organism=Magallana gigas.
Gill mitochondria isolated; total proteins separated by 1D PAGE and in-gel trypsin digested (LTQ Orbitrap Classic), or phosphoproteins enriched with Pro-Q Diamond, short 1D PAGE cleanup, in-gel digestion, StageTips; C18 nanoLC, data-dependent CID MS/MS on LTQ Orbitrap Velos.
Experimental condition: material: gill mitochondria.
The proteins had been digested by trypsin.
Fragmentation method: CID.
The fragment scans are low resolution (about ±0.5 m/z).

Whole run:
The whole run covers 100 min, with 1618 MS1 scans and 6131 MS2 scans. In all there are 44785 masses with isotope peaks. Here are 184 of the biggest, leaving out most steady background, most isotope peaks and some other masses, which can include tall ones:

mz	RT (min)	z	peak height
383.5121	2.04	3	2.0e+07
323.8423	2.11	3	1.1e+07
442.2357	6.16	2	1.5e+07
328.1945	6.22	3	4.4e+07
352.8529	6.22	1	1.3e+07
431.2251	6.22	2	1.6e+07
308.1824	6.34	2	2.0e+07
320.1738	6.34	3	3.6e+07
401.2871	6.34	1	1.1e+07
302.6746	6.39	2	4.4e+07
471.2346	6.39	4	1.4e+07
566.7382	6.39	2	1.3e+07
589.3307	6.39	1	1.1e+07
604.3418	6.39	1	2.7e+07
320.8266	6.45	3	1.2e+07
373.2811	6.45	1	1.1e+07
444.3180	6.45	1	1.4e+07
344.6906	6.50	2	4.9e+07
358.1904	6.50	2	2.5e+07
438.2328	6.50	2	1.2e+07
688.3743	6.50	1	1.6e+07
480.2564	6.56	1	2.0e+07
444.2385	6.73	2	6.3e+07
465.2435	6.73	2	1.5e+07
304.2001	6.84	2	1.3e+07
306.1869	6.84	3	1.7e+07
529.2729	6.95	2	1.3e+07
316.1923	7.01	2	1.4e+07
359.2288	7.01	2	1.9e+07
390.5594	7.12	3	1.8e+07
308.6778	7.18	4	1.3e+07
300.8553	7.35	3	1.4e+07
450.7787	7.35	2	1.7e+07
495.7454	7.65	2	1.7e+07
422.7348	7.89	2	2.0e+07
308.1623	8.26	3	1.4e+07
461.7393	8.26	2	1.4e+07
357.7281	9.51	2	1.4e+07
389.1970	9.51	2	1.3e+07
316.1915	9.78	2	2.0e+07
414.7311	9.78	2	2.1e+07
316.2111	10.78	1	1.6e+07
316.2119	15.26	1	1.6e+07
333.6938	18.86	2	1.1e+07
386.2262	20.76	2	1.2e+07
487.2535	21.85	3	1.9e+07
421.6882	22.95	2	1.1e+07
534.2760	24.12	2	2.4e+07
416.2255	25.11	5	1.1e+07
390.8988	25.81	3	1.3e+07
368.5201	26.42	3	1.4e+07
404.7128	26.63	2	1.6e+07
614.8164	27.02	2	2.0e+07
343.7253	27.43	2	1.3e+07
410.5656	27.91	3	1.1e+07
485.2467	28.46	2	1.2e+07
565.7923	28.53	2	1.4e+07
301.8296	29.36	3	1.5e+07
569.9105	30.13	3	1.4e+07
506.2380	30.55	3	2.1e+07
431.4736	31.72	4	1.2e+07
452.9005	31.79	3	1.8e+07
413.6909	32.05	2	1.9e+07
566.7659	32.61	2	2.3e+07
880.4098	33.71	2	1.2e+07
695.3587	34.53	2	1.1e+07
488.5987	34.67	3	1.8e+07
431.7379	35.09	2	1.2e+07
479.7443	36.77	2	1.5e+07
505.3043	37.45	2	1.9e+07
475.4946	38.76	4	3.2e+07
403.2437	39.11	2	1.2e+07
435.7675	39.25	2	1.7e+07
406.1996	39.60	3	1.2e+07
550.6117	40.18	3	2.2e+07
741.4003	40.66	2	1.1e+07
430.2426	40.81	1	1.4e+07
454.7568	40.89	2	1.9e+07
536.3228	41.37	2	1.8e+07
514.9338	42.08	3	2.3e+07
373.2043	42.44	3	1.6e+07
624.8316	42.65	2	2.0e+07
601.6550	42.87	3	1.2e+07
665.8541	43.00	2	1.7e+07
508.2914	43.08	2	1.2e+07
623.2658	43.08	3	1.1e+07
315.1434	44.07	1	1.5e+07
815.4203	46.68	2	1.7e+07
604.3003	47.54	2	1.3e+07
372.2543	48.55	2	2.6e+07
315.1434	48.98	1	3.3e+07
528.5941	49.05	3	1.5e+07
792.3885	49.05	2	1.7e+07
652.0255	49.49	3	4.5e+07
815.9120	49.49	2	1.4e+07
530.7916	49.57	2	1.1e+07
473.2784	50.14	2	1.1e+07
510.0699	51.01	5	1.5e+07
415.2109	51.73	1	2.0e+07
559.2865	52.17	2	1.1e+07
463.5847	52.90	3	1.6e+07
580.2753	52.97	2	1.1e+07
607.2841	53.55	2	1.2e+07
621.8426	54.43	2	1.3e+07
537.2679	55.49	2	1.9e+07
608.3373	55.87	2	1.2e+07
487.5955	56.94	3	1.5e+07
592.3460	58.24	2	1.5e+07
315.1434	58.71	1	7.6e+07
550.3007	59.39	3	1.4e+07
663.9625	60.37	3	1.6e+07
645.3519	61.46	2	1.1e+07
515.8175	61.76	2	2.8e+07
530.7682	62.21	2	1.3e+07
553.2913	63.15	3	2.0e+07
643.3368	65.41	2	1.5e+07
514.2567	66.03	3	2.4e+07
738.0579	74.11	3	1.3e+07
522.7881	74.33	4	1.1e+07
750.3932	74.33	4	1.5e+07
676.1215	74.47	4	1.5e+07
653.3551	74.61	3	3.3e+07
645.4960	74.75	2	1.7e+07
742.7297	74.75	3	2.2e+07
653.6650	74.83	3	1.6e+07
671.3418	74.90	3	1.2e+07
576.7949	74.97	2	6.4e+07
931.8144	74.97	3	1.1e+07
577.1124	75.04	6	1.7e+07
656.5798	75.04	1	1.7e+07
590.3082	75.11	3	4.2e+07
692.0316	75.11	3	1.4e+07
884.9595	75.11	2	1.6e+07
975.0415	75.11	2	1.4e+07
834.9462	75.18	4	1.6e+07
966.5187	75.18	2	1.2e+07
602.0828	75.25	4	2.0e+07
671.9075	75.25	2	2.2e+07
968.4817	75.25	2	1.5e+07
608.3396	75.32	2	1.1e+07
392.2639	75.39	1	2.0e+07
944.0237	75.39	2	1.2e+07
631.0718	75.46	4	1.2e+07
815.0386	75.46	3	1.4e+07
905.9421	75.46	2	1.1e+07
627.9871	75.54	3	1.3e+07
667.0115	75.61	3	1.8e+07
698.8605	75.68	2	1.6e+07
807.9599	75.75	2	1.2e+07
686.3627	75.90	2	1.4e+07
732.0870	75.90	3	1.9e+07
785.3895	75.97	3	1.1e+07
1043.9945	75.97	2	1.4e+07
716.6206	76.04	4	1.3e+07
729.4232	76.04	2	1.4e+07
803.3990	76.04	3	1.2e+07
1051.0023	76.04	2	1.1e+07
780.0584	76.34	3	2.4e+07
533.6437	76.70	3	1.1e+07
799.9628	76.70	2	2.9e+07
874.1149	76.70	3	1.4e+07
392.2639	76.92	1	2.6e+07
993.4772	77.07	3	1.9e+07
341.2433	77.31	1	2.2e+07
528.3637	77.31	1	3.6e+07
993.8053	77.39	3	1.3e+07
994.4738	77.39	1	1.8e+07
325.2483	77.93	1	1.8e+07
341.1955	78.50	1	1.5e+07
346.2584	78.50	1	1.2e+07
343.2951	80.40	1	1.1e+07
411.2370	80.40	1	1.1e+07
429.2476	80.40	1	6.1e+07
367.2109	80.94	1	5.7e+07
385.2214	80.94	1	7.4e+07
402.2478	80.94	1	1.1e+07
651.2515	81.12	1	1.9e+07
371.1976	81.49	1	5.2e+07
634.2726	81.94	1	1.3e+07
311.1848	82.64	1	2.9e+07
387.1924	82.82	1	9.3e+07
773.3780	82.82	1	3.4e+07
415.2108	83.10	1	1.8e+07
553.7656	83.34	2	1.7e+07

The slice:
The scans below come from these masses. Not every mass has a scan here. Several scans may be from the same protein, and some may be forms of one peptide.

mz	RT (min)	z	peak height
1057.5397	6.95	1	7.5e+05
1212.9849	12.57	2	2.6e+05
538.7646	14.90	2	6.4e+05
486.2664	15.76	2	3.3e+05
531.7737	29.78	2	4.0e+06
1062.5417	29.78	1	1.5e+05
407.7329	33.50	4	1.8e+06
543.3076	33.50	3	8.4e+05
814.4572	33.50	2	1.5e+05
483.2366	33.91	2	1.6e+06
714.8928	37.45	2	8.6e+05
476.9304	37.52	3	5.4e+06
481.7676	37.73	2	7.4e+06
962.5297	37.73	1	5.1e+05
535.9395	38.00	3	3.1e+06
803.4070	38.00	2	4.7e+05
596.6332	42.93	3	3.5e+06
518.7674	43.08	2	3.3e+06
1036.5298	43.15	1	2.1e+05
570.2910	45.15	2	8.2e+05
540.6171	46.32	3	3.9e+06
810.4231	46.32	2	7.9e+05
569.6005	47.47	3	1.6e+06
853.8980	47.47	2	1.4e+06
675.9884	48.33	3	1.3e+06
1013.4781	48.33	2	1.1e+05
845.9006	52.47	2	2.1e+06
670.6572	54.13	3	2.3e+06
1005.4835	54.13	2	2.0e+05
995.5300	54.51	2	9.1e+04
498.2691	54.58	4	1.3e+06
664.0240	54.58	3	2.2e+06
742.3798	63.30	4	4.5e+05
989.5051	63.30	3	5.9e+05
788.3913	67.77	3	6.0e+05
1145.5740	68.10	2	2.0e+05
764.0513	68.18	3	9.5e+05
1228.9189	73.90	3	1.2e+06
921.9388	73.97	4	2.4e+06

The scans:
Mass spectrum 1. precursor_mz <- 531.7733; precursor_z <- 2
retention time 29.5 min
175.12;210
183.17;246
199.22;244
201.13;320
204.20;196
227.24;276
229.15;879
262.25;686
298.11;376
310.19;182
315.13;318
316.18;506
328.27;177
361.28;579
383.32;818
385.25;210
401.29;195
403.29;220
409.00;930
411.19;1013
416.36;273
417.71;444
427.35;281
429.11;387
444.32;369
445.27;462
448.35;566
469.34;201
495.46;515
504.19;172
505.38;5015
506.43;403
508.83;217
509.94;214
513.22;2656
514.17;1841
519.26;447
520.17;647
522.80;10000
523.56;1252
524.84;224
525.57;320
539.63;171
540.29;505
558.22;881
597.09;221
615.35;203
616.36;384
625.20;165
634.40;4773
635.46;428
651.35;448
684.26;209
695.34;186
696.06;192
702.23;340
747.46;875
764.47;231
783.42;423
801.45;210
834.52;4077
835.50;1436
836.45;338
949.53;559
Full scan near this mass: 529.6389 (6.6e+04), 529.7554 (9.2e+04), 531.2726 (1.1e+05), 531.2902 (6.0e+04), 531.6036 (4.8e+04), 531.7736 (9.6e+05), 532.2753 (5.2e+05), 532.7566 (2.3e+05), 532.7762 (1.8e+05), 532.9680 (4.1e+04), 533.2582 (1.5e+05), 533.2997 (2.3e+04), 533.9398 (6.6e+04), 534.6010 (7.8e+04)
Peak identities: 175.12: y1, 201.13: a2, 229.15: b2, 262.25: y2, 298.11: b3-H2O, 316.18: b3, 361.28: y3, 409.00: y8-H2O^2+, 411.19: b4-H2O, 448.35: y4, 505.38: y5, 506.43: y5 M+1, 522.80: p-H2O^2+, 540.29: b5-H2O, 558.22: b5, 615.35: b6, 616.36: y6-H2O, 634.40: y6, 635.46: y6 M+1, 747.46: y7, 783.42: b8-H2O, 801.45: b8, 834.52: y8, 835.50: y8 M+1, 949.53: y9
Top hit: IDSLEGSVSR, 99%
Source protein: Paramyosin (CGI_10001653, K1QTC1, Magallana gigas)

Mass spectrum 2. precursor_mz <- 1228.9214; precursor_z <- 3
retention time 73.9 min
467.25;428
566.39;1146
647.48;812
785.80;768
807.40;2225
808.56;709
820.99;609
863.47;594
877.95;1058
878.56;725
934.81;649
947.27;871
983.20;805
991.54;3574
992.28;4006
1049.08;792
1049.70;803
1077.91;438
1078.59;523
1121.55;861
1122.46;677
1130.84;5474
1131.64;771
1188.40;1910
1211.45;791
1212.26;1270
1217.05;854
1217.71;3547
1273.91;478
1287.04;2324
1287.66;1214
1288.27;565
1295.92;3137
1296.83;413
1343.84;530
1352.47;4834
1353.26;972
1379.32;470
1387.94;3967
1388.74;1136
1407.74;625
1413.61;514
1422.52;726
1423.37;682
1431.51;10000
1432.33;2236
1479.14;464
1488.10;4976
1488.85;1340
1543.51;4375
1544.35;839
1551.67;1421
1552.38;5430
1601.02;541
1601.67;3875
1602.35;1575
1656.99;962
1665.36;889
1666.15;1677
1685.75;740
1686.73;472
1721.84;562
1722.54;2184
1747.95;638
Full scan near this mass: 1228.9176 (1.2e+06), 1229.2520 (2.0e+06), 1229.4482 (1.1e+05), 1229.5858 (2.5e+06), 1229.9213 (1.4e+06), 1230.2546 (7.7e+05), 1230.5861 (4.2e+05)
Peak identities: 467.25: b4-NH3, 566.39: b5-NH3, 647.48: y6, 807.40: b7-NH3, 808.56: b7-NH3 M+1, 820.99: y14^2+, 863.47: y8, 877.95: y15^2+, 934.81: y16^2+, 991.54: y17^2+, 992.28: y9 or y26^3+, 1049.08: y18^2+, 1078.59: b10-NH3, 1121.55: y10, 1122.46: y10 M+1, 1130.84: y19^2+, 1188.40: y20^2+, 1287.04: y22-NH3^2+ or y22-H2O^2+, 1295.92: y22^2+, 1352.47: y23^2+, 1387.94: y24^2+, 1407.74: b13-H2O, 1413.61: y12, 1431.51: y25^2+, 1488.10: y26^2+, 1551.67: y27^2+ or y13-H2O, 1601.67: y28^2+, 1665.36: y29^2+, 1685.75: b15-H2O, 1721.84: y30^2+
Top hit: QNLQVQLSALQSDYDNLNARYEEESESASNLR, 99%
Source protein: Paramyosin (CGI_10001653, K1QTC1, Magallana gigas)

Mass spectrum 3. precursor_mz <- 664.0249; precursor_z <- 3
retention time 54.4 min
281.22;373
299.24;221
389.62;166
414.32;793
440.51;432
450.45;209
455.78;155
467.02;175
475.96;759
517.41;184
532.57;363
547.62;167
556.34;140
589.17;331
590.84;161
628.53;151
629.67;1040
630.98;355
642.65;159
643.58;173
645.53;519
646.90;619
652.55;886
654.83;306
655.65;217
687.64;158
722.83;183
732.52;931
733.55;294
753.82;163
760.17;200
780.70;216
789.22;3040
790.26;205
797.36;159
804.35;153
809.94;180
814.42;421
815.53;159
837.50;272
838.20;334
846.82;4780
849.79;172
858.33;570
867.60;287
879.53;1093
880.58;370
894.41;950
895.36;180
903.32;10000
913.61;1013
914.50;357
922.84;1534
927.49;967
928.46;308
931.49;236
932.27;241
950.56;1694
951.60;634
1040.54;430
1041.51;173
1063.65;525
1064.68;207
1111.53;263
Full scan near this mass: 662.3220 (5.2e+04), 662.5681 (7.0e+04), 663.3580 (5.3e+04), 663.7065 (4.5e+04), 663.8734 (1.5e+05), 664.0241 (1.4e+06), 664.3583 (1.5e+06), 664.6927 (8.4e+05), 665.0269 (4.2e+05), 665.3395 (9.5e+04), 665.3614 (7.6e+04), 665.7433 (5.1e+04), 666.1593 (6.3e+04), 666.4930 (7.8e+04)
Peak identities: 281.22: b3-H2O, 299.24: b3, 414.32: b4, 475.96: y8^2+, 532.57: y9^2+, 629.67: b12^2+, 645.53: y5, 732.52: y6, 733.55: y6 M+1, 789.22: y14^2+, 814.42: b8, 815.53: b8 M+1, 837.50: y15-H2O^2+, 846.82: y15^2+, 879.53: y7, 880.58: y7 M+1, 894.41: y16-NH3^2+ or y16-H2O^2+, 903.32: y16^2+, 913.61: b17-H2O^2+, 922.84: b17^2+, 927.49: b9, 928.46: b9 M+1, 950.56: y8, 951.60: y8 M+1, 1040.54: b10, 1041.51: b10 M+1, 1063.65: y9, 1064.68: y9 M+1, 1111.53: b11
Top hit: GKLDGNNDLIAFSQKLEK, 99%
Source protein: Isocitrate dehydrogenase [NADP] (A0A8W8N8J8, Magallana gigas)

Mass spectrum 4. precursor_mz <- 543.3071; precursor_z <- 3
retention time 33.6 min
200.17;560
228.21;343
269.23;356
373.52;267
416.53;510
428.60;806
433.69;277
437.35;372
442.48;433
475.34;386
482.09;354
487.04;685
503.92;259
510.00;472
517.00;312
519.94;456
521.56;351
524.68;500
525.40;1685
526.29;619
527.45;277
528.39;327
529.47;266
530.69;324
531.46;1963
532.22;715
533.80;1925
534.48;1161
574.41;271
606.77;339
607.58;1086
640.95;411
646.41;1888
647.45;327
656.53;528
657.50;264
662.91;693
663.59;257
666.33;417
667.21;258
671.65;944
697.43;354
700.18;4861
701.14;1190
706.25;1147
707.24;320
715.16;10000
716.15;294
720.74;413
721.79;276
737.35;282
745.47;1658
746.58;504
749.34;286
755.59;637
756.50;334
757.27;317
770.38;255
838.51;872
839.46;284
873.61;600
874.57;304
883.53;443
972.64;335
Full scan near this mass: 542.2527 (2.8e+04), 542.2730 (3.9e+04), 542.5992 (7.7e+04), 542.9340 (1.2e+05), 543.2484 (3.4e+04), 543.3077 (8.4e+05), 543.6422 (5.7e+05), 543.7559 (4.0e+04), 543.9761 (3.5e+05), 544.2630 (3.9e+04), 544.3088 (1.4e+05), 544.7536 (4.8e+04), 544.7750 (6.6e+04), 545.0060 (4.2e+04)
Peak identities: 200.17: b2, 416.53: y3, 428.60: y7-H2O^2+, 437.35: y7^2+, 487.04: y8^2+, 528.39: b5, 531.46: y4, 607.58: y10^2+, 646.41: y5, 647.45: y5 M+1, 656.53: b6, 657.50: b6 M+1, 671.65: y11^2+, 706.25: y12-H2O^2+, 715.16: y12^2+, 745.47: y6, 746.58: y6 M+1, 755.59: b7, 756.50: b7 M+1, 873.61: y7, 874.57: y7 M+1, 883.53: b8, 972.64: y8
Top hit: AKSQLQVQVDDLKR, 99%
Source protein: Paramyosin (CGI_10001653, K1QTC1, Magallana gigas)

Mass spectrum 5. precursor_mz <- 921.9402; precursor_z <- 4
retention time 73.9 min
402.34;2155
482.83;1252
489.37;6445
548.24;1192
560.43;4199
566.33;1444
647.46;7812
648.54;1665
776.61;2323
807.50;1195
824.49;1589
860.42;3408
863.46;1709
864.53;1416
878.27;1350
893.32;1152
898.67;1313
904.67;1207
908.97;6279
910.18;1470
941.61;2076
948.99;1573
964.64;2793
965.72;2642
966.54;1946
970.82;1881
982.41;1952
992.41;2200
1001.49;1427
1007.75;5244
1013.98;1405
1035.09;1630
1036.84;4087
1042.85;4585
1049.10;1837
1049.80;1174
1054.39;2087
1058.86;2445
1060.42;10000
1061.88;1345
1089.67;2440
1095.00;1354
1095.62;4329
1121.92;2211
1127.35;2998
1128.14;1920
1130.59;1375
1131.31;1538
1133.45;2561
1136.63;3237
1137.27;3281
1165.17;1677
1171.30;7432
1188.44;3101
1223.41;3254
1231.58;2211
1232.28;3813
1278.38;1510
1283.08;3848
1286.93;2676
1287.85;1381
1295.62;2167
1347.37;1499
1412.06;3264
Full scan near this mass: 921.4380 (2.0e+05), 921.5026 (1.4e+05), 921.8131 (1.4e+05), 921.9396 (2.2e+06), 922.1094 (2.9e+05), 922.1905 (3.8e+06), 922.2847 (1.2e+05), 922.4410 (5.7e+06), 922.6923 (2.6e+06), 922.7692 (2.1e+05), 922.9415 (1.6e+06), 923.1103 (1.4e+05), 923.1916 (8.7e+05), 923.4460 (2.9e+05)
Same neutral mass as scan 2, at another charge and at about the same time. The peaks in common include scan 2's y6, y8, y18^2+, y19^2+, y20^2+ and y22^2+.
Peak identities: 402.34: y3, 489.37: y4, 560.43: y5, 566.33: b5-NH3, 647.46: y6, 648.54: y6 M+1, 776.61: y7, 807.50: b7-NH3, 824.49: b7, 863.46: y8, 964.64: b9-H2O, 992.41: y9 or y26^3+, 1035.09: y27^3+, 1049.10: y18^2+, 1058.86: b19^2+, 1095.62: b10, 1130.59: y19^2+, 1136.63: b20^2+, 1188.44: y20^2+, 1231.58: y21^2+, 1283.08: b22^2+, 1295.62: y22^2+, 1347.37: b23^2+, 1412.06: b24^2+
Top hit: QNLQVQLSALQSDYDNLNARYEEESESASNLR, 99%
Source protein: Paramyosin (CGI_10001653, K1QTC1, Magallana gigas)

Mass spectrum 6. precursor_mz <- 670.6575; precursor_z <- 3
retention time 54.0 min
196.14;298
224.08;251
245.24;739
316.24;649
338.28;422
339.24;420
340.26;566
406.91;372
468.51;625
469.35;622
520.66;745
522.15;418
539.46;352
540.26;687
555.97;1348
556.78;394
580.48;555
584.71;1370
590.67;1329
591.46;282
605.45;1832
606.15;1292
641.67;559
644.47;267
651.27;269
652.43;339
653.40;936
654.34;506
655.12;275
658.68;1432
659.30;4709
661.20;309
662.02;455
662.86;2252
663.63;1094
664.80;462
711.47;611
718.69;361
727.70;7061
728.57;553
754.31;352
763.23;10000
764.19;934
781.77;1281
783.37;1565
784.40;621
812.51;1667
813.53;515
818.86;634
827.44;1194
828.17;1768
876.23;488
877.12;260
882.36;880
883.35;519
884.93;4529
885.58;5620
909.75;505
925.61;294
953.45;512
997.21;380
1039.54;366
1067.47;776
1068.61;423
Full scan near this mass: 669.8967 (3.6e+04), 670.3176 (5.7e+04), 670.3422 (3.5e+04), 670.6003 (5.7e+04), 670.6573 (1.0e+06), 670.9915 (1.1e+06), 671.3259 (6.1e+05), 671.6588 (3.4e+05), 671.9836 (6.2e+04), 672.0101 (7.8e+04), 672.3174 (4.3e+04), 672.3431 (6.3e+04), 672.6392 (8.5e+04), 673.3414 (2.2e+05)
Peak identities: 338.28: y2, 540.26: b5-NH3, 555.97: y9^2+, 580.48: y4, 590.67: y15^3+ or b11-H2O^2+, 605.45: y10^2+, 662.86: y11^2+, 711.47: y5, 727.70: y12^2+, 763.23: y13^2+, 783.37: b7-H2O, 784.40: b7-H2O M+1, 812.51: y6, 813.53: y6 M+1, 827.44: y14^2+, 882.36: b8-H2O, 883.35: b8-H2O M+1, 884.93: y15^2+, 925.61: y7, 953.45: b9-H2O, 1039.54: y8, 1067.47: b10-H2O, 1068.61: b10-H2O M+1
Top hit: QIDEAEDVANLTMNKYR, 99%
Source protein: a variant or close relative of Paramyosin (CGI_10001653, K1QTC1, Magallana gigas)

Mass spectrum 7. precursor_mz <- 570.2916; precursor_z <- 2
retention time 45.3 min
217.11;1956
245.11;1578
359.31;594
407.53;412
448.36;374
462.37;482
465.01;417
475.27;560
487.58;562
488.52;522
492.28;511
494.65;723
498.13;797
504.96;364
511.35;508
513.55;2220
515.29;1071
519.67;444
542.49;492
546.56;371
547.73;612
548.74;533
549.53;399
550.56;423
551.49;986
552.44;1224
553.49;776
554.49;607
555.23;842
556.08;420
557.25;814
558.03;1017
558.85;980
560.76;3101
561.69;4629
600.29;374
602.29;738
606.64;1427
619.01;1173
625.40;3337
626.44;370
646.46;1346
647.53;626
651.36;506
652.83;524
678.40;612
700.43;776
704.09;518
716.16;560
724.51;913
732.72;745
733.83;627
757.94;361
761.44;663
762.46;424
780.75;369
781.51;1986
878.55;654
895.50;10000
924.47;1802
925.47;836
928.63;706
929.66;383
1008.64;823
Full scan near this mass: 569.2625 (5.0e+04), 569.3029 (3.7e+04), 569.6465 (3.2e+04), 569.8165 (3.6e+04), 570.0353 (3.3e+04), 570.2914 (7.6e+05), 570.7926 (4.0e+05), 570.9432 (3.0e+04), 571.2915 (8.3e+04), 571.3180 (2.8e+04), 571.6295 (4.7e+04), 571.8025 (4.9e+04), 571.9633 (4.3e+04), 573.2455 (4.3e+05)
Peak identities: 217.11: y2-NH3 or a2, 245.11: b2, 359.31: b3, 448.36: y8^2+, 462.37: y4, 515.29: b5, 561.69: p-H2O^2+, 625.40: y5, 626.44: y5 M+1, 678.40: b6, 724.51: y6, 781.51: y7, 895.50: y8, 1008.64: y9
Top hit: MINGVYDLSK, 99%
Source protein: L-ascorbate oxidase (A0A8W8HTZ5, Magallana gigas)

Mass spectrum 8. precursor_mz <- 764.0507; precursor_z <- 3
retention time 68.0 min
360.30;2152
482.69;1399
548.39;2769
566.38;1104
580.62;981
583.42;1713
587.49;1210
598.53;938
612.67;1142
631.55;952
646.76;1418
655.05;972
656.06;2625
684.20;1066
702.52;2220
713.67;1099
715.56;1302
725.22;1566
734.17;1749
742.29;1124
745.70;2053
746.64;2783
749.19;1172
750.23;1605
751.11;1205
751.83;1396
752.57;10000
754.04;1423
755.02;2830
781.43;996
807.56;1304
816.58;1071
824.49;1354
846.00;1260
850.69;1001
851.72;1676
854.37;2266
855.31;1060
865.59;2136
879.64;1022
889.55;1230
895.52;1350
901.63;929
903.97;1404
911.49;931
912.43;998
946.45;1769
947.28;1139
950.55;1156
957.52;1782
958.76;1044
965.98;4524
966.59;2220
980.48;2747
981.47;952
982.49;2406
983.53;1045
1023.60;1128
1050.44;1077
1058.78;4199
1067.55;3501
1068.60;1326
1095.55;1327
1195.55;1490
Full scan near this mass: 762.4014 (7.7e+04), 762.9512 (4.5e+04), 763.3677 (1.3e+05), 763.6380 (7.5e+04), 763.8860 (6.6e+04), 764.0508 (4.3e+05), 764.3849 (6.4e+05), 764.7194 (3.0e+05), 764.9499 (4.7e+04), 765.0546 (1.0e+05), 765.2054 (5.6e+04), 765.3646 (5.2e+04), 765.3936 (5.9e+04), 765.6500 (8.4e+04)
Relative to scan 5, this peptide measures about 1394.60 Da lighter. The peaks in common include scan 5's b7 and b19^2+. Moved by the same mass, divided by the ion's charge: scan 5's y22^2+ to 598.53 (y10^2+ here).
Peak identities: 360.30: y3, 548.39: b10^2+, 566.38: b5-NH3, 583.42: b5, 587.49: y5, 598.53: y10^2+, 612.67: b11^2+, 655.05: y11^2+, 656.06: b12^2+, 702.52: y6, 713.67: b13^2+, 734.17: y13^2+, 824.49: b7, 865.59: y7, 903.97: y16^2+, 911.49: b8, 965.98: b17^2+, 980.48: y8, 981.47: y8 M+1, 1058.78: b19^2+, 1067.55: y9, 1068.60: y9 M+1, 1195.55: y10
Top hit: QNLQVQLSALQSDYDNLNAR, 99%
Source protein: Paramyosin (CGI_10001653, K1QTC1, Magallana gigas)

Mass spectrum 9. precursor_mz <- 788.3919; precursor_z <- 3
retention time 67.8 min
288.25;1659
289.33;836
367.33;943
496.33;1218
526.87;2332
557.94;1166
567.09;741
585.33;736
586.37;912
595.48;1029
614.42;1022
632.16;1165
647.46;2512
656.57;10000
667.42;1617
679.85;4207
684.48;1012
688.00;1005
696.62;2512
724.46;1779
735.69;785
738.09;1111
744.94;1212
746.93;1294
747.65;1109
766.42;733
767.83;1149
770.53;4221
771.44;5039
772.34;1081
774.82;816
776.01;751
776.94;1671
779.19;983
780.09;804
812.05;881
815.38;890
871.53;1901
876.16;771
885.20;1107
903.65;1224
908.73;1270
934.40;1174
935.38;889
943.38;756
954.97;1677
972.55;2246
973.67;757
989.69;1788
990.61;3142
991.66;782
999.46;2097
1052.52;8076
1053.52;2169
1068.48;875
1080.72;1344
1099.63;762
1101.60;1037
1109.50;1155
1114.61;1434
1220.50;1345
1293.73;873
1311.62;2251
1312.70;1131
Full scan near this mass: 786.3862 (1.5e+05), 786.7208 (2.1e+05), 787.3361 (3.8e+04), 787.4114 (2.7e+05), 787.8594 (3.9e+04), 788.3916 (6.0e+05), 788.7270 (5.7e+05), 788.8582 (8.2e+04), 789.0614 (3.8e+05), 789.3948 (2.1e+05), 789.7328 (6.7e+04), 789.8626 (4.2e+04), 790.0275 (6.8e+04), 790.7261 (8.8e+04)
Peak identities: 367.33: y3, 496.33: y4, 526.87: b10^2+, 585.33: b5-NH3, 595.48: y5, 632.16: b12^2+, 656.57: y11^2+, 696.62: b13^2+, 724.46: y6, 738.09: b14-H2O^2+, 746.93: b14^2+, 871.53: y7, 876.16: b16-H2O^2+, 885.20: b16^2+, 934.40: b17^2+, 954.97: y17^2+, 972.55: y8, 973.67: y8 M+1, 1052.52: b10, 1053.52: b10 M+1, 1068.48: y19^2+, 1080.72: b19^2+, 1101.60: y9, 1293.73: y11-H2O, 1311.62: y11, 1312.70: y11 M+1
Top hit: LNNIFAHNGAPLETFEVEYGK, 99%
Source protein: L-ascorbate oxidase (A0A8W8HTZ5, Magallana gigas)

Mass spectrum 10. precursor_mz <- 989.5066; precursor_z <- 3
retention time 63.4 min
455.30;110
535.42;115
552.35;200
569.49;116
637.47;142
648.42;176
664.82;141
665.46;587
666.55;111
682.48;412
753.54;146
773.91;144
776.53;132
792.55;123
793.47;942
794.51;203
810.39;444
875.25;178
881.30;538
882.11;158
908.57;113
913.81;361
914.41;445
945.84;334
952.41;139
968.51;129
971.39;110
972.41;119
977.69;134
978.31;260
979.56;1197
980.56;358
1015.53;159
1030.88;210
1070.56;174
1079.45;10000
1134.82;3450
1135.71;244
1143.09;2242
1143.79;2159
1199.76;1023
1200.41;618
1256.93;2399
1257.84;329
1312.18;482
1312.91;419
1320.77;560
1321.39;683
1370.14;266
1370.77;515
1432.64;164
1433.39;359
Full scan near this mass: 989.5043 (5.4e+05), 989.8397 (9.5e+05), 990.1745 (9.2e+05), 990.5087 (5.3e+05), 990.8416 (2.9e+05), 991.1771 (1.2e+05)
Peak identities: 665.46: b6-NH3, 682.48: b6, 793.47: b7-NH3, 794.51: b7-NH3 M+1, 810.39: b7, 979.56: y8, 980.56: y8 M+1, 1030.88: y17^2+, 1079.45: y18^2+, 1143.09: y19^2+, 1199.76: y20^2+, 1256.93: y21^2+, 1320.77: y22^2+, 1370.14: y23^2+
Top hit: INVQNIQPGLQSQFEKYPESYINTR, 99%
Source protein: Metalloendopeptidase (A0A8W8IUD6, Magallana gigas)

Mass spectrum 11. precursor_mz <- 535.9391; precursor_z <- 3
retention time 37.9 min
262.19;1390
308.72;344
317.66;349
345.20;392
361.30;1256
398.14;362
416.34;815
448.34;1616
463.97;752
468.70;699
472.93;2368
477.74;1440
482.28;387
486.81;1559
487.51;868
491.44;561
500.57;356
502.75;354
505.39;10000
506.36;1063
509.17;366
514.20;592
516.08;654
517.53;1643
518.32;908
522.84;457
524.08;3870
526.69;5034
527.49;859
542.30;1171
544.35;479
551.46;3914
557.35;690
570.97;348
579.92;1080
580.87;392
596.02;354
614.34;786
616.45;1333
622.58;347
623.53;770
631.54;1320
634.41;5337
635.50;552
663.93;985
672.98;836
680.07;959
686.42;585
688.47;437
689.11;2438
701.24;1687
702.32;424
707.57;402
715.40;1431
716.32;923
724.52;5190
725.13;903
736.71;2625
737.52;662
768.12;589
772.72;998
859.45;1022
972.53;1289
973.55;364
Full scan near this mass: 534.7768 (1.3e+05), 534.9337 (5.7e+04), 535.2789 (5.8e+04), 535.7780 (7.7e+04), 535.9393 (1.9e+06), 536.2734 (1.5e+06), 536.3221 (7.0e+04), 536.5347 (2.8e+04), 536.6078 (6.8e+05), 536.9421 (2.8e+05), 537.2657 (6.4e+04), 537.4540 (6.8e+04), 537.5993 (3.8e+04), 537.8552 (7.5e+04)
Relative to scan 1, the neutral mass is about 543.26 Da heavier. The peaks in common include scan 1's y2, y3, y4, y5 and y6. Moved by the same mass: that scan's b3 to 859.45 (b9 here).
Peak identities: 262.19: y2, 345.20: b4, 361.30: y3, 416.34: b5, 448.34: y4, 486.81: b10^2+, 505.39: y5, 506.36: y5 M+1, 542.30: b11-H2O^2+, 544.35: b6, 551.46: b11^2+, 579.92: b12^2+, 596.02: y11^2+, 616.45: y6-H2O, 623.53: b13^2+, 631.54: y12^2+, 634.41: y6, 635.50: y6 M+1, 663.93: b14-H2O^2+, 672.98: b14^2+, 680.07: y13-H2O^2+, 689.11: y13^2+, 715.40: y14-H2O^2+, 724.52: y14^2+, 768.12: y15^2+, 859.45: b9, 972.53: b10, 973.55: b10 M+1
Top hit: ASADAKIDSLEGSVSR, 99%
Source protein: Paramyosin (CGI_10001653, K1QTC1, Magallana gigas)

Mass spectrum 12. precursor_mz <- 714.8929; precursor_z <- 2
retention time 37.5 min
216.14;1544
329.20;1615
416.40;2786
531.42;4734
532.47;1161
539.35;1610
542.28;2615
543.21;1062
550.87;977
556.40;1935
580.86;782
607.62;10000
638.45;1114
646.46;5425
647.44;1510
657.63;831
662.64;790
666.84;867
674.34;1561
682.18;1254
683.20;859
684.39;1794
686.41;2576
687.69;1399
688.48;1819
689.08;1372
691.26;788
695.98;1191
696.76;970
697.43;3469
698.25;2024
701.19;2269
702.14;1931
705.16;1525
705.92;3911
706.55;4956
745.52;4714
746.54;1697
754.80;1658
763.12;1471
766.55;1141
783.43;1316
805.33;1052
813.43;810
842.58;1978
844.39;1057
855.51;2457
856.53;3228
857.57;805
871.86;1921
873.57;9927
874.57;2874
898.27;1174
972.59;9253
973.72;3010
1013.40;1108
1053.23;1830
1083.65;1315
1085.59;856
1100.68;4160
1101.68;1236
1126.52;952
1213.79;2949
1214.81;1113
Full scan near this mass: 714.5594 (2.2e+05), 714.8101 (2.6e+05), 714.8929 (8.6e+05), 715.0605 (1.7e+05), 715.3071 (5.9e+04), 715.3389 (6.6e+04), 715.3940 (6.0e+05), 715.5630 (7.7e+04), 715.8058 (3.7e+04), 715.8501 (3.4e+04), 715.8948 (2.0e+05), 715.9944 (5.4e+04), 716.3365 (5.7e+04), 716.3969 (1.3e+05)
Relative to scan 4, the neutral mass is about 199.13 Da lighter. The peaks in common include scan 4's y3, y4, y5, y6, y7, y8 and y10^2+. Moved by the same mass: that scan's b5 to 329.20 (b3 here), b7 to 556.40 (b5 here), b8 to 684.39 (b6 here).
Peak identities: 216.14: b2, 329.20: b3, 416.40: y3, 531.42: y4, 532.47: y4 M+1, 539.35: b5-NH3, 550.87: y9^2+, 556.40: b5, 607.62: y10^2+, 646.46: y5, 647.44: y5 M+1, 662.64: y11-H2O^2+, 684.39: b6, 705.92: p-H2O^2+, 745.52: y6, 746.54: y6 M+1, 766.55: b7-NH3, 783.43: b7, 855.51: y7-H2O, 856.53: y7-NH3, 857.57: y7-NH3 M+1, 873.57: y7, 874.57: y7 M+1, 972.59: y8, 973.72: y8 M+1, 1083.65: y9-NH3, 1100.68: y9, 1101.68: y9 M+1, 1126.52: b10, 1213.79: y10, 1214.81: y10 M+1
Top hit: SQLQVQVDDLKR, 99%
Source protein: Paramyosin (CGI_10001653, K1QTC1, Magallana gigas)

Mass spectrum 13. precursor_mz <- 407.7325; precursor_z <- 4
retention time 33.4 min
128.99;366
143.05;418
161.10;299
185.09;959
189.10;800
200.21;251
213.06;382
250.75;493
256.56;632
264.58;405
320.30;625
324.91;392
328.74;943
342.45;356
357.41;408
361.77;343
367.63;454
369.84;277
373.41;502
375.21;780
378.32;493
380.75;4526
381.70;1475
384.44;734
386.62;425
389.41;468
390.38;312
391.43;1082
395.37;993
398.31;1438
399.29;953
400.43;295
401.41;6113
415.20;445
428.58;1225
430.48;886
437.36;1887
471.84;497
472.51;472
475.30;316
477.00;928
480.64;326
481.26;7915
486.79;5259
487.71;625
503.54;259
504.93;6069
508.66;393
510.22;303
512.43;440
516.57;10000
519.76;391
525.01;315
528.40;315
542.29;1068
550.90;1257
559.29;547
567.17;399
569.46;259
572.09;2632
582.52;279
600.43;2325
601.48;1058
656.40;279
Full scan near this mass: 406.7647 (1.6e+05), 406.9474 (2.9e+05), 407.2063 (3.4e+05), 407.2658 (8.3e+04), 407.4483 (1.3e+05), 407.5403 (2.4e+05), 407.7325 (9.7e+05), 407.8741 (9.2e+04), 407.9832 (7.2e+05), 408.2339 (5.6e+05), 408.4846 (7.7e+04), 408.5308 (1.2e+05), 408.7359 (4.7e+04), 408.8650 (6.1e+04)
Same neutral mass as scan 4, at another charge and at about the same time. The peaks in common include scan 4's b2, b5, b6, y7^2+ and y8^2+.
Peak identities: 200.21: b2, 328.74: b6^2+, 398.31: y3-H2O or b4-NH3, 415.20: b4, 437.36: y7^2+, 477.00: y12^3+, 486.79: y8^2+, 528.40: b5, 550.90: y9^2+, 656.40: b6
Top hit: AKSQLQVQVDDLKR, 98%
Source protein: Paramyosin (CGI_10001653, K1QTC1, Magallana gigas)

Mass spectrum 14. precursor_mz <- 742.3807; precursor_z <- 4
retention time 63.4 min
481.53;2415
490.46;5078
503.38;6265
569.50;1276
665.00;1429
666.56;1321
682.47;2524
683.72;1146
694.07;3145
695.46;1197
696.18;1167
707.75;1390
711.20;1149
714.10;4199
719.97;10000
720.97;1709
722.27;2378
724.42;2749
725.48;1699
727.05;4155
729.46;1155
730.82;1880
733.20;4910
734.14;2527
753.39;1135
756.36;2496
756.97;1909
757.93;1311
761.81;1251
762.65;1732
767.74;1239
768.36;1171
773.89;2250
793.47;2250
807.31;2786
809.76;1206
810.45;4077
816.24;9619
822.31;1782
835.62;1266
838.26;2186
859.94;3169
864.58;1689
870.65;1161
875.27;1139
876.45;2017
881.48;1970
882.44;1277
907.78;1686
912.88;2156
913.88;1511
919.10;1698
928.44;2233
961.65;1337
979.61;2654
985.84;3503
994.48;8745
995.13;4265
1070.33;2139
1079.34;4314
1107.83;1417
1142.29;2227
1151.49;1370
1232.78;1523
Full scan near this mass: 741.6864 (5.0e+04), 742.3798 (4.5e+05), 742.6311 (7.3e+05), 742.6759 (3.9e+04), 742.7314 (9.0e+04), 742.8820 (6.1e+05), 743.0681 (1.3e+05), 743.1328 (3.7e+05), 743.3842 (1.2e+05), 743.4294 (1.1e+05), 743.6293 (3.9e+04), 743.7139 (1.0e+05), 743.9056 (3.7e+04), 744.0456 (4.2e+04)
Same neutral mass as scan 10, at another charge and at about the same time. The peaks in common include that scan's b6, b7, y8 and y18^2+.
Peak identities: 490.46: y8^2+, 503.38: y4, 569.50: b5, 666.56: y5, 682.47: b6, 711.20: b13^2+, 719.97: y18^3+, 753.39: y6, 773.89: y12^2+, 793.47: b7-NH3, 810.45: b7, 838.26: y13^2+ or y21^3+, 881.48: y14^2+, 979.61: y8, 994.48: b17^2+, 1079.34: y18^2+, 1107.83: b19^2+, 1151.49: b20^2+, 1232.78: b21^2+
Top hit: INVQNIQPGLQSQFEKYPESYINTR, 99%
Source protein: Metalloendopeptidase (A0A8W8IUD6, Magallana gigas)

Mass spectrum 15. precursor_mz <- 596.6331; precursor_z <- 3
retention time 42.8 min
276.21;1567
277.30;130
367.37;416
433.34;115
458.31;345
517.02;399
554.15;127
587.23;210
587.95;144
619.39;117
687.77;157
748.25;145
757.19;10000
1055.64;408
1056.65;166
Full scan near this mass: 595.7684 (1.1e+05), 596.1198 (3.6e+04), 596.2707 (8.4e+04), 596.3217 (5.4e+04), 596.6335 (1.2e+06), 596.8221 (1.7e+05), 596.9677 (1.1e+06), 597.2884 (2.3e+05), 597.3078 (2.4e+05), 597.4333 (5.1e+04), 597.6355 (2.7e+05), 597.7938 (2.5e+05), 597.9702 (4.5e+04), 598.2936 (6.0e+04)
Peak identities: 276.21: y2, 367.37: y6^2+, 517.02: y9^2+, 757.19: b13^2+, 1055.64: b9, 1056.65: b9 M+1
Top hit: IRELEDALDGERDTR, 60%
Source protein: Paramyosin (CGI_10001653, K1QTC1, Magallana gigas), if the peptide is right

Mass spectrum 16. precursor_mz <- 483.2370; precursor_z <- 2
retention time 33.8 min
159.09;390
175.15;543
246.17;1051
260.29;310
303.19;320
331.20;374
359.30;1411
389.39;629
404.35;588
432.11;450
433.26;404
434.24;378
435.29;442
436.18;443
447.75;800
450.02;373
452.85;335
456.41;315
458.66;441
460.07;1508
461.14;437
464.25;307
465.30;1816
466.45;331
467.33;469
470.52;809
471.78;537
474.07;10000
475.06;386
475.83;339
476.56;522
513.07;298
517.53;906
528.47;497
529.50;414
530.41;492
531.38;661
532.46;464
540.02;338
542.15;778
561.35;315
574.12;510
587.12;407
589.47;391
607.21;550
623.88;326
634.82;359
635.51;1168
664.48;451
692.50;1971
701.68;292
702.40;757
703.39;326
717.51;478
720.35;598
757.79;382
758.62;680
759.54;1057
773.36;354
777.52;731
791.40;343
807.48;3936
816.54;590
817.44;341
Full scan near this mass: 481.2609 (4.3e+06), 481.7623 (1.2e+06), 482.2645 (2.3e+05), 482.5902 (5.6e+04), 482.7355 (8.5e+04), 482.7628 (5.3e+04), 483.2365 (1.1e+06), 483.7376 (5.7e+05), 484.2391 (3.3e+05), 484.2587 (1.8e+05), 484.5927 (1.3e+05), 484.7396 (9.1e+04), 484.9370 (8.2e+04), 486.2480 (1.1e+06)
Peak identities: 159.09: b2, 175.15: y1, 246.17: y2 or a3, 303.19: a4, 331.20: b4, 359.30: y3, 474.07: p-H2O^2+, 607.21: b6, 635.51: y5, 692.50: y6, 702.40: b7-H2O, 703.39: b7-H2O M+1, 720.35: b7, 773.36: b8-H2O, 791.40: b8, 807.48: y7
Top hit: ASDGFEIAR, 99%
Source protein: L-ascorbate oxidase (A0A8W8HTZ5, Magallana gigas)

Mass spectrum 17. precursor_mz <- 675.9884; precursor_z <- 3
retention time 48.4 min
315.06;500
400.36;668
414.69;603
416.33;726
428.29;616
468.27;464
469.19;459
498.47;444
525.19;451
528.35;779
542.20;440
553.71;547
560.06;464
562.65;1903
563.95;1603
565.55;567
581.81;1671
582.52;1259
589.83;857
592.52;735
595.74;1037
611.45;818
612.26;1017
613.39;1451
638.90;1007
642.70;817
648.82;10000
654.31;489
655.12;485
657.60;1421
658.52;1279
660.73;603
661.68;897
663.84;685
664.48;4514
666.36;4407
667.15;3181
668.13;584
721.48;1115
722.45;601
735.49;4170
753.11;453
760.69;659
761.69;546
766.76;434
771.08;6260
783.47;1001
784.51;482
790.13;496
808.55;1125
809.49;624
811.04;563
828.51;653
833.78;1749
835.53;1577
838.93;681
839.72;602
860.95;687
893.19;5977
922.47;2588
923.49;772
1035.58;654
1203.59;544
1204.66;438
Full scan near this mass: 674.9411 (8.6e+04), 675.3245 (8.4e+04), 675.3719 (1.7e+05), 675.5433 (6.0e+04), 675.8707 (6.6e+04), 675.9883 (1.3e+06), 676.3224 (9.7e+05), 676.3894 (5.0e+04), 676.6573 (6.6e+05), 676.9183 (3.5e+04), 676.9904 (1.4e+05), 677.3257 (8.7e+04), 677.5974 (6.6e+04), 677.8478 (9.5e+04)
Relative to scan 6, this peptide measures about 15.99 Da heavier. Shifted by that mass, divided by the ion's charge: that scan's y6 to 828.51, y9^2+ to 563.95, y10^2+ to 613.39, y12^2+ to 735.49, y13^2+ to 771.08.
Peak identities: 468.27: b4-H2O, 528.35: y8^2+, 563.95: y9^2+, 595.74: y15^3+, 613.39: y10^2+, 735.49: y12^2+, 771.08: y13^2+, 828.51: y6, 835.53: y14^2+, 893.19: y15^2+
Top hit: QIDEAEDVANLTM(ox)NKYR, 99%
Source protein: a variant or close relative of Paramyosin (CGI_10001653, K1QTC1, Magallana gigas)

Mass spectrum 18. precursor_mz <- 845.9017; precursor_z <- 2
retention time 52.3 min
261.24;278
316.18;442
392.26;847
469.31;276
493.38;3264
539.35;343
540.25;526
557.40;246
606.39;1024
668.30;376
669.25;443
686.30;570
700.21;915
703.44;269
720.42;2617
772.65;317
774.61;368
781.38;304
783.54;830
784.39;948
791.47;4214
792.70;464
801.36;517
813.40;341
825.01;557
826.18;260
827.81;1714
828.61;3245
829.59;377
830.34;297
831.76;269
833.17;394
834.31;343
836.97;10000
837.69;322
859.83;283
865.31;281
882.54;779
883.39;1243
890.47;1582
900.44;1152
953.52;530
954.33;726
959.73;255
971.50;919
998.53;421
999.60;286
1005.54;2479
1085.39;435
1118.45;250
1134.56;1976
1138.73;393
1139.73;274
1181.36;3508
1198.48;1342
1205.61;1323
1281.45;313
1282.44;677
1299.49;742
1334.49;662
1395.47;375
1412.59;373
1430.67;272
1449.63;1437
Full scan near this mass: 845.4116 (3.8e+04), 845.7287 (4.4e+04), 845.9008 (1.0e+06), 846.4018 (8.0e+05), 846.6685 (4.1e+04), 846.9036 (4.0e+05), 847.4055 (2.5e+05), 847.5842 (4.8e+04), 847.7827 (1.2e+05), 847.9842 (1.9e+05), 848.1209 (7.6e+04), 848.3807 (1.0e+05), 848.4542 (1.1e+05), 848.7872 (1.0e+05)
Compared with scan 6, the neutral mass is about 319.16 Da lighter. Moved by the same mass: scan 6's y4 to 261.24 (y2 here), y5 to 392.26 (y3 here), y6 to 493.38 (y4 here), y7 to 606.39 (y5 here), y8 to 720.42 (y6 here).
Peak identities: 261.24: y2, 392.26: y3, 469.31: b4-NH3, 493.38: y4, 539.35: b5-H2O, 540.25: b5-NH3, 557.40: b5, 606.39: y5, 668.30: b6-H2O, 669.25: b6-NH3, 686.30: b6, 703.44: y6-NH3, 720.42: y6, 784.39: b7-NH3, 791.47: y7, 801.36: b7, 836.97: p-H2O^2+, 882.54: b8-H2O, 883.39: b8-NH3, 890.47: y8, 900.44: b8, 953.52: b9-H2O, 971.50: b9, 1005.54: y9, 1085.39: b10, 1134.56: y10, 1198.48: b11, 1205.61: y11, 1412.59: b13-H2O, 1430.67: b13, 1449.63: y13
Top hit: QIDEAEDVANLTMNK, 99%
Source protein: a variant or close relative of Paramyosin (CGI_10001653, K1QTC1, Magallana gigas)

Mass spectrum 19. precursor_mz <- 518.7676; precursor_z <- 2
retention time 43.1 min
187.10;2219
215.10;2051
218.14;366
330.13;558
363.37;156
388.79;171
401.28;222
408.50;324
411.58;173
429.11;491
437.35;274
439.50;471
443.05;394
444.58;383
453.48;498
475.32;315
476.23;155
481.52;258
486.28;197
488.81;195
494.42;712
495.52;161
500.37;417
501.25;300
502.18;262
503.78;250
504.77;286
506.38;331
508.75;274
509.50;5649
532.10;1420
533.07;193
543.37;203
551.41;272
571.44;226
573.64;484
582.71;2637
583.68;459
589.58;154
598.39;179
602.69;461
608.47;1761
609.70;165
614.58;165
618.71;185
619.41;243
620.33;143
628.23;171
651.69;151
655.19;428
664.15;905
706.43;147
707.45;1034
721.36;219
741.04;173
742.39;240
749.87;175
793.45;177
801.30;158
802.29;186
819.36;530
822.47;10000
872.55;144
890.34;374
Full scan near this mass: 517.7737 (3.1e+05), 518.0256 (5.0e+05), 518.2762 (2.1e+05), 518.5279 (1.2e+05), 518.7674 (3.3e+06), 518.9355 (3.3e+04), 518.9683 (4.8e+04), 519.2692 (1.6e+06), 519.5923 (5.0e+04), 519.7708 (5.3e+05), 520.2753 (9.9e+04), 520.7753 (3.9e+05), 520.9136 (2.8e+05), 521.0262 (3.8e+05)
Peak identities: 187.10: a2, 215.10: b2, 218.14: y2, 330.13: b3, 429.11: b4, 494.42: y4, 495.52: y4 M+1, 509.50: p-H2O^2+, 543.37: b5, 608.47: y5, 707.45: y6, 819.36: b7, 822.47: y7, 890.34: b8
Top hit: DVDVNYLAK, 99%
Source protein: vesicle-fusing ATPase (CGI_10015152, K1PVA1, Magallana gigas)

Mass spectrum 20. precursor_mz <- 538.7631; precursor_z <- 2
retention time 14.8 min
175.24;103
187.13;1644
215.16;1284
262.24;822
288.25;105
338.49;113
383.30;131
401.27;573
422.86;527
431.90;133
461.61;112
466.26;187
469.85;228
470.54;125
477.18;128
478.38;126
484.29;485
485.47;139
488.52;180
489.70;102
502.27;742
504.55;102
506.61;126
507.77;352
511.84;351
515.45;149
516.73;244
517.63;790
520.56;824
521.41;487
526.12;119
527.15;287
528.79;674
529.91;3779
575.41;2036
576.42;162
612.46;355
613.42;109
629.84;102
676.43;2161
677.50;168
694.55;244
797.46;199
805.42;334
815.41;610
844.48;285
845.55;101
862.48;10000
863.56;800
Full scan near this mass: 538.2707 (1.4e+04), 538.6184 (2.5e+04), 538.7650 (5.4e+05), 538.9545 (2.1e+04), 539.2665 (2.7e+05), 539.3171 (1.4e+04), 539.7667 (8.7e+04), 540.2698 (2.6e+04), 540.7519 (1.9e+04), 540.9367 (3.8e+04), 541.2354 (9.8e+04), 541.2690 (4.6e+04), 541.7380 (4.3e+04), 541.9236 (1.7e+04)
Peak identities: 187.13: a2, 215.16: b2, 262.24: y2, 401.27: b4, 422.86: y8-H2O^2+, 484.29: b5-H2O, 485.47: b5-H2O M+1, 502.27: b5, 529.91: p-H2O^2+, 575.41: y5, 576.42: y5 M+1, 676.43: y6, 677.50: y6 M+1, 805.42: y7, 815.41: b8, 844.48: y8-H2O, 845.55: y8-H2O M+1, 862.48: y8, 863.56: y8 M+1
Top hit: TIGETPTDSR, 99%
Source protein: Peptidyl-prolyl cis-trans isomerase (A0A8W8IB78, Magallana gigas)

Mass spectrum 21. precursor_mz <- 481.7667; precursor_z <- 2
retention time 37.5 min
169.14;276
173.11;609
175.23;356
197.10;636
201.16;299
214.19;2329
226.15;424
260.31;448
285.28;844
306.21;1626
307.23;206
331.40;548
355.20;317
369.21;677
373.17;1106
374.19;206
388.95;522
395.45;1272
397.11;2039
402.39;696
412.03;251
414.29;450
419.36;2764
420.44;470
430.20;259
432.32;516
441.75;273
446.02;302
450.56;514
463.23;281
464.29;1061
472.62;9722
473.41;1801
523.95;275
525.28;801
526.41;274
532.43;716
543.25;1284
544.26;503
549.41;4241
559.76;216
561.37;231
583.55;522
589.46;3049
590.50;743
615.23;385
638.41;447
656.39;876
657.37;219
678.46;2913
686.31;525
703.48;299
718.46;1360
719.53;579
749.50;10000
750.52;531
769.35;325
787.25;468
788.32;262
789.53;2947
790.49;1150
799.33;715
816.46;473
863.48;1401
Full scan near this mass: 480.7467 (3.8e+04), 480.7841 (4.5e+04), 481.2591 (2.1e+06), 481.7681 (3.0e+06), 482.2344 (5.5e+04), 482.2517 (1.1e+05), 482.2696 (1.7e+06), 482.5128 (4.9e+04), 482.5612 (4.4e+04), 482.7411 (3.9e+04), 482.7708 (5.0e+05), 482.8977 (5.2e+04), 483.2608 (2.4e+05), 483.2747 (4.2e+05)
Peak identities: 197.10: b2-NH3, 214.19: b2, 260.31: y2, 285.28: b3, 331.40: y3, 402.39: y4, 414.29: b4, 432.32: y8^2+, 472.62: p-H2O^2+, 532.43: y5-NH3, 543.25: b5-H2O, 549.41: y5, 561.37: b5, 678.46: y6, 686.31: b7-NH3, 703.48: b7, 749.50: y7, 750.52: y7 M+1, 816.46: b8, 863.48: y8
Top hit: VNAEFAALK, 99%
Source protein: Paramyosin (CGI_10001653, K1QTC1, Magallana gigas)

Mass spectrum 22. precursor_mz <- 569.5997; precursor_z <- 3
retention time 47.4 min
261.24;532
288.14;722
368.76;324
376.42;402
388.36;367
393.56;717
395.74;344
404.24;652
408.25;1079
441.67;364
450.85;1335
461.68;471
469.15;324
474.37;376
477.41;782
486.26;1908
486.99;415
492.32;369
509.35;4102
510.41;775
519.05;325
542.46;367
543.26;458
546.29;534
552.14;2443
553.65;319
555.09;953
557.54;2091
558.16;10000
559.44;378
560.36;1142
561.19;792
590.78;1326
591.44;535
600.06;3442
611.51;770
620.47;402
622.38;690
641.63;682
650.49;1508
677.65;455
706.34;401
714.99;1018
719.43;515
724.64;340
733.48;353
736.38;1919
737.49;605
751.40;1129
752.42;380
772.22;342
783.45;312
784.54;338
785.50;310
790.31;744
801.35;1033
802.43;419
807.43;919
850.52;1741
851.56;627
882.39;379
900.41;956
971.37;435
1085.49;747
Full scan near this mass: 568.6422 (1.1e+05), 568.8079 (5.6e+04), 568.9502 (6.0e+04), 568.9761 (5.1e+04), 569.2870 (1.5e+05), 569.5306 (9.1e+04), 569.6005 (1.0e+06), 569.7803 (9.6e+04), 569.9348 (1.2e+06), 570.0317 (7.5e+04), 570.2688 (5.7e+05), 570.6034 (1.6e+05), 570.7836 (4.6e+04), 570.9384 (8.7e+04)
Against scan 18, this peptide measures about 15.99 Da heavier. The peaks in common include that scan's b7, b8, b9, b10 and y2. Shifted by that mass: scan 18's y3 to 408.25, y4 to 509.35, y5 to 622.38, y6 to 736.38, y7 to 807.43.
Peak identities: 261.24: y2, 368.76: y6^2+, 404.24: y7^2+, 408.25: y3, 450.85: b8^2+, 486.26: b4, 509.35: y4, 510.41: y4 M+1, 543.26: b10^2+, 590.78: b11-H2O^2+, 600.06: b11^2+, 611.51: y11^2+, 622.38: y5, 650.49: b12^2+, 714.99: b13-H2O^2+, 733.48: y13^2+, 736.38: y6, 737.49: y6 M+1, 801.35: b7, 802.43: b7 M+1, 807.43: y7, 882.39: b8-H2O, 900.41: b8, 971.37: b9, 1085.49: b10
Top hit: QIDEAEDVANLTM(ox)NK, 99%
Source protein: a variant or close relative of Paramyosin (CGI_10001653, K1QTC1, Magallana gigas)

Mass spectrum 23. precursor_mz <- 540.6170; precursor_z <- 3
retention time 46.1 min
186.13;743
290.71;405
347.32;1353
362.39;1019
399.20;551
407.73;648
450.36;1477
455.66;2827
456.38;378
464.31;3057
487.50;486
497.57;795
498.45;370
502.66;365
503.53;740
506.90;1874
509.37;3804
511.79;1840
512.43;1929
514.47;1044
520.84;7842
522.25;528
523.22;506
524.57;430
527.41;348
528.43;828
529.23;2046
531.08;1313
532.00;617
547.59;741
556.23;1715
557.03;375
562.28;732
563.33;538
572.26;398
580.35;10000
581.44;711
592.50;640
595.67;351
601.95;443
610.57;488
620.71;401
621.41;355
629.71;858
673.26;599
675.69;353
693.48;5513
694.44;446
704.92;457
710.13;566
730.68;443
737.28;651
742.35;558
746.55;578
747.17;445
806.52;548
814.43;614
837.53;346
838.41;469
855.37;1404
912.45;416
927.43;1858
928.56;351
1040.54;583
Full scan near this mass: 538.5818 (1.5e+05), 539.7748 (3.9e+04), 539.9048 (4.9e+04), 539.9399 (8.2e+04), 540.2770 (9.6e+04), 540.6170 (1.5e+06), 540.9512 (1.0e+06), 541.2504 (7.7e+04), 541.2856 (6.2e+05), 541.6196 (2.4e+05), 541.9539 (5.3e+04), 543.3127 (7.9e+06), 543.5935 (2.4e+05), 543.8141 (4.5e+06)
Against scan 3, the neutral mass is about 370.22 Da lighter. Recurring here: that scan's b8, b9, b10 and b12^2+. Shifted by that mass, divided by the ion's charge: scan 3's y6 to 362.39 (y3 here), y7 to 509.37 (y4 here), y8 to 580.35 (y5 here), y8^2+ to 290.71 (y5^2+ here), y9 to 693.48 (y6 here).
Peak identities: 186.13: b2, 290.71: y5^2+, 347.32: y6^2+, 362.39: y3, 407.73: b8^2+, 464.31: b9^2+, 509.37: y4, 511.79: b10-H2O^2+, 520.84: b10^2+, 556.23: b11^2+, 580.35: y5, 581.44: y5 M+1, 629.71: b12^2+, 693.48: y6, 694.44: y6 M+1, 806.52: y7, 814.43: b8, 927.43: b9, 928.56: b9 M+1, 1040.54: b10
Top hit: GKLDGNNDLIAFSQK, 99%
Source protein: Isocitrate dehydrogenase [NADP] (A0A8W8N8J8, Magallana gigas)

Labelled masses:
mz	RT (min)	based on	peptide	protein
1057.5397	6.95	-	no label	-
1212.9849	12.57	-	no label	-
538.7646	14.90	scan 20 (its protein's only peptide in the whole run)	TIGETPTDSR	Peptidyl-prolyl cis-trans isomerase (A0A8W8IB78) (rests on one peptide)
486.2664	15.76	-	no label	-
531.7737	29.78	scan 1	IDSLEGSVSR	Paramyosin (K1QTC1)
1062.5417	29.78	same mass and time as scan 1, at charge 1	IDSLEGSVSR	Paramyosin (K1QTC1)
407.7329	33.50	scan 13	AKSQLQVQVDDLKR	Paramyosin (K1QTC1)
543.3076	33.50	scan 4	AKSQLQVQVDDLKR	Paramyosin (K1QTC1)
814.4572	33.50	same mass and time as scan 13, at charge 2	AKSQLQVQVDDLKR	Paramyosin (K1QTC1)
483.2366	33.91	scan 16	ASDGFEIAR	L-ascorbate oxidase (A0A8W8HTZ5)
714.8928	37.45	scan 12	SQLQVQVDDLKR	Paramyosin (K1QTC1)
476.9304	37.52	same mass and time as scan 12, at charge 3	SQLQVQVDDLKR	Paramyosin (K1QTC1)
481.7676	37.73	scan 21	VNAEFAALK	Paramyosin (K1QTC1)
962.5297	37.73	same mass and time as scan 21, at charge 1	VNAEFAALK	Paramyosin (K1QTC1)
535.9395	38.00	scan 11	ASADAKIDSLEGSVSR	Paramyosin (K1QTC1)
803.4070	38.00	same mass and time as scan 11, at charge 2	ASADAKIDSLEGSVSR	Paramyosin (K1QTC1)
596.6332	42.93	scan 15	IRELEDALDGERDTR (uncertain)	Paramyosin (K1QTC1), if the peptide is right
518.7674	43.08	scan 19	DVDVNYLAK	vesicle-fusing ATPase (K1PVA1)
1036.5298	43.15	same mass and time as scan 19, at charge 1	DVDVNYLAK	vesicle-fusing ATPase (K1PVA1)
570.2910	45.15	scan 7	MINGVYDLSK	L-ascorbate oxidase (A0A8W8HTZ5)
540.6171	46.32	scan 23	GKLDGNNDLIAFSQK	Isocitrate dehydrogenase [NADP] (A0A8W8N8J8)
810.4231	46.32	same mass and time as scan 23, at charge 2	GKLDGNNDLIAFSQK	Isocitrate dehydrogenase [NADP] (A0A8W8N8J8)
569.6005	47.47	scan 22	QIDEAEDVANLTM(ox)NK	a variant or close relative of Paramyosin (K1QTC1)
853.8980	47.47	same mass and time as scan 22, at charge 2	QIDEAEDVANLTM(ox)NK	a variant or close relative of Paramyosin (K1QTC1)
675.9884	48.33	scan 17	QIDEAEDVANLTM(ox)NKYR	a variant or close relative of Paramyosin (K1QTC1)
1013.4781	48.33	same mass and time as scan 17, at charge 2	QIDEAEDVANLTM(ox)NKYR	a variant or close relative of Paramyosin (K1QTC1)
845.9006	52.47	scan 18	QIDEAEDVANLTMNK	a variant or close relative of Paramyosin (K1QTC1)
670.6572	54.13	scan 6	QIDEAEDVANLTMNKYR	a variant or close relative of Paramyosin (K1QTC1)
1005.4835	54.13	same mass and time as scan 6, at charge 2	QIDEAEDVANLTMNKYR	a variant or close relative of Paramyosin (K1QTC1)
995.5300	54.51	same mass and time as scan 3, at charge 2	GKLDGNNDLIAFSQKLEK	Isocitrate dehydrogenase [NADP] (A0A8W8N8J8)
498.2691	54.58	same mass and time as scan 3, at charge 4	GKLDGNNDLIAFSQKLEK	Isocitrate dehydrogenase [NADP] (A0A8W8N8J8)
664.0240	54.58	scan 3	GKLDGNNDLIAFSQKLEK	Isocitrate dehydrogenase [NADP] (A0A8W8N8J8)
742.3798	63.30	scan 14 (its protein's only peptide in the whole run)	INVQNIQPGLQSQFEKYPESYINTR	Metalloendopeptidase (A0A8W8IUD6) (rests on one peptide)
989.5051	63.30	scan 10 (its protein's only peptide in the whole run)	INVQNIQPGLQSQFEKYPESYINTR	Metalloendopeptidase (A0A8W8IUD6) (rests on one peptide)
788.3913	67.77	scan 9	LNNIFAHNGAPLETFEVEYGK	L-ascorbate oxidase (A0A8W8HTZ5)
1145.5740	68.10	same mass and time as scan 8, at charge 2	QNLQVQLSALQSDYDNLNAR	Paramyosin (K1QTC1)
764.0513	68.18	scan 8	QNLQVQLSALQSDYDNLNAR	Paramyosin (K1QTC1)
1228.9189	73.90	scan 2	QNLQVQLSALQSDYDNLNARYEEESESASNLR	Paramyosin (K1QTC1)
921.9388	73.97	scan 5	QNLQVQLSALQSDYDNLNARYEEESESASNLR	Paramyosin (K1QTC1)

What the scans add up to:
- Scans 1, 2, 4, 5, 6, 8, 11, 12, 13, 17, 18, 21 and 22: 9 peptides of Paramyosin (CGI_10001653, K1QTC1, Magallana gigas) or of its close relatives. Scan 15 may belong here too.
- Scans 3 and 23: 2 peptides of Isocitrate dehydrogenase [NADP] (A0A8W8N8J8, Magallana gigas). These scans cover residues 380-397 of its 444 residues.
- Scans 7, 9 and 16: 3 peptides of L-ascorbate oxidase (A0A8W8HTZ5, Magallana gigas). These scans cover residues 233-242, 278-298 and 327-335 of its 694 residues.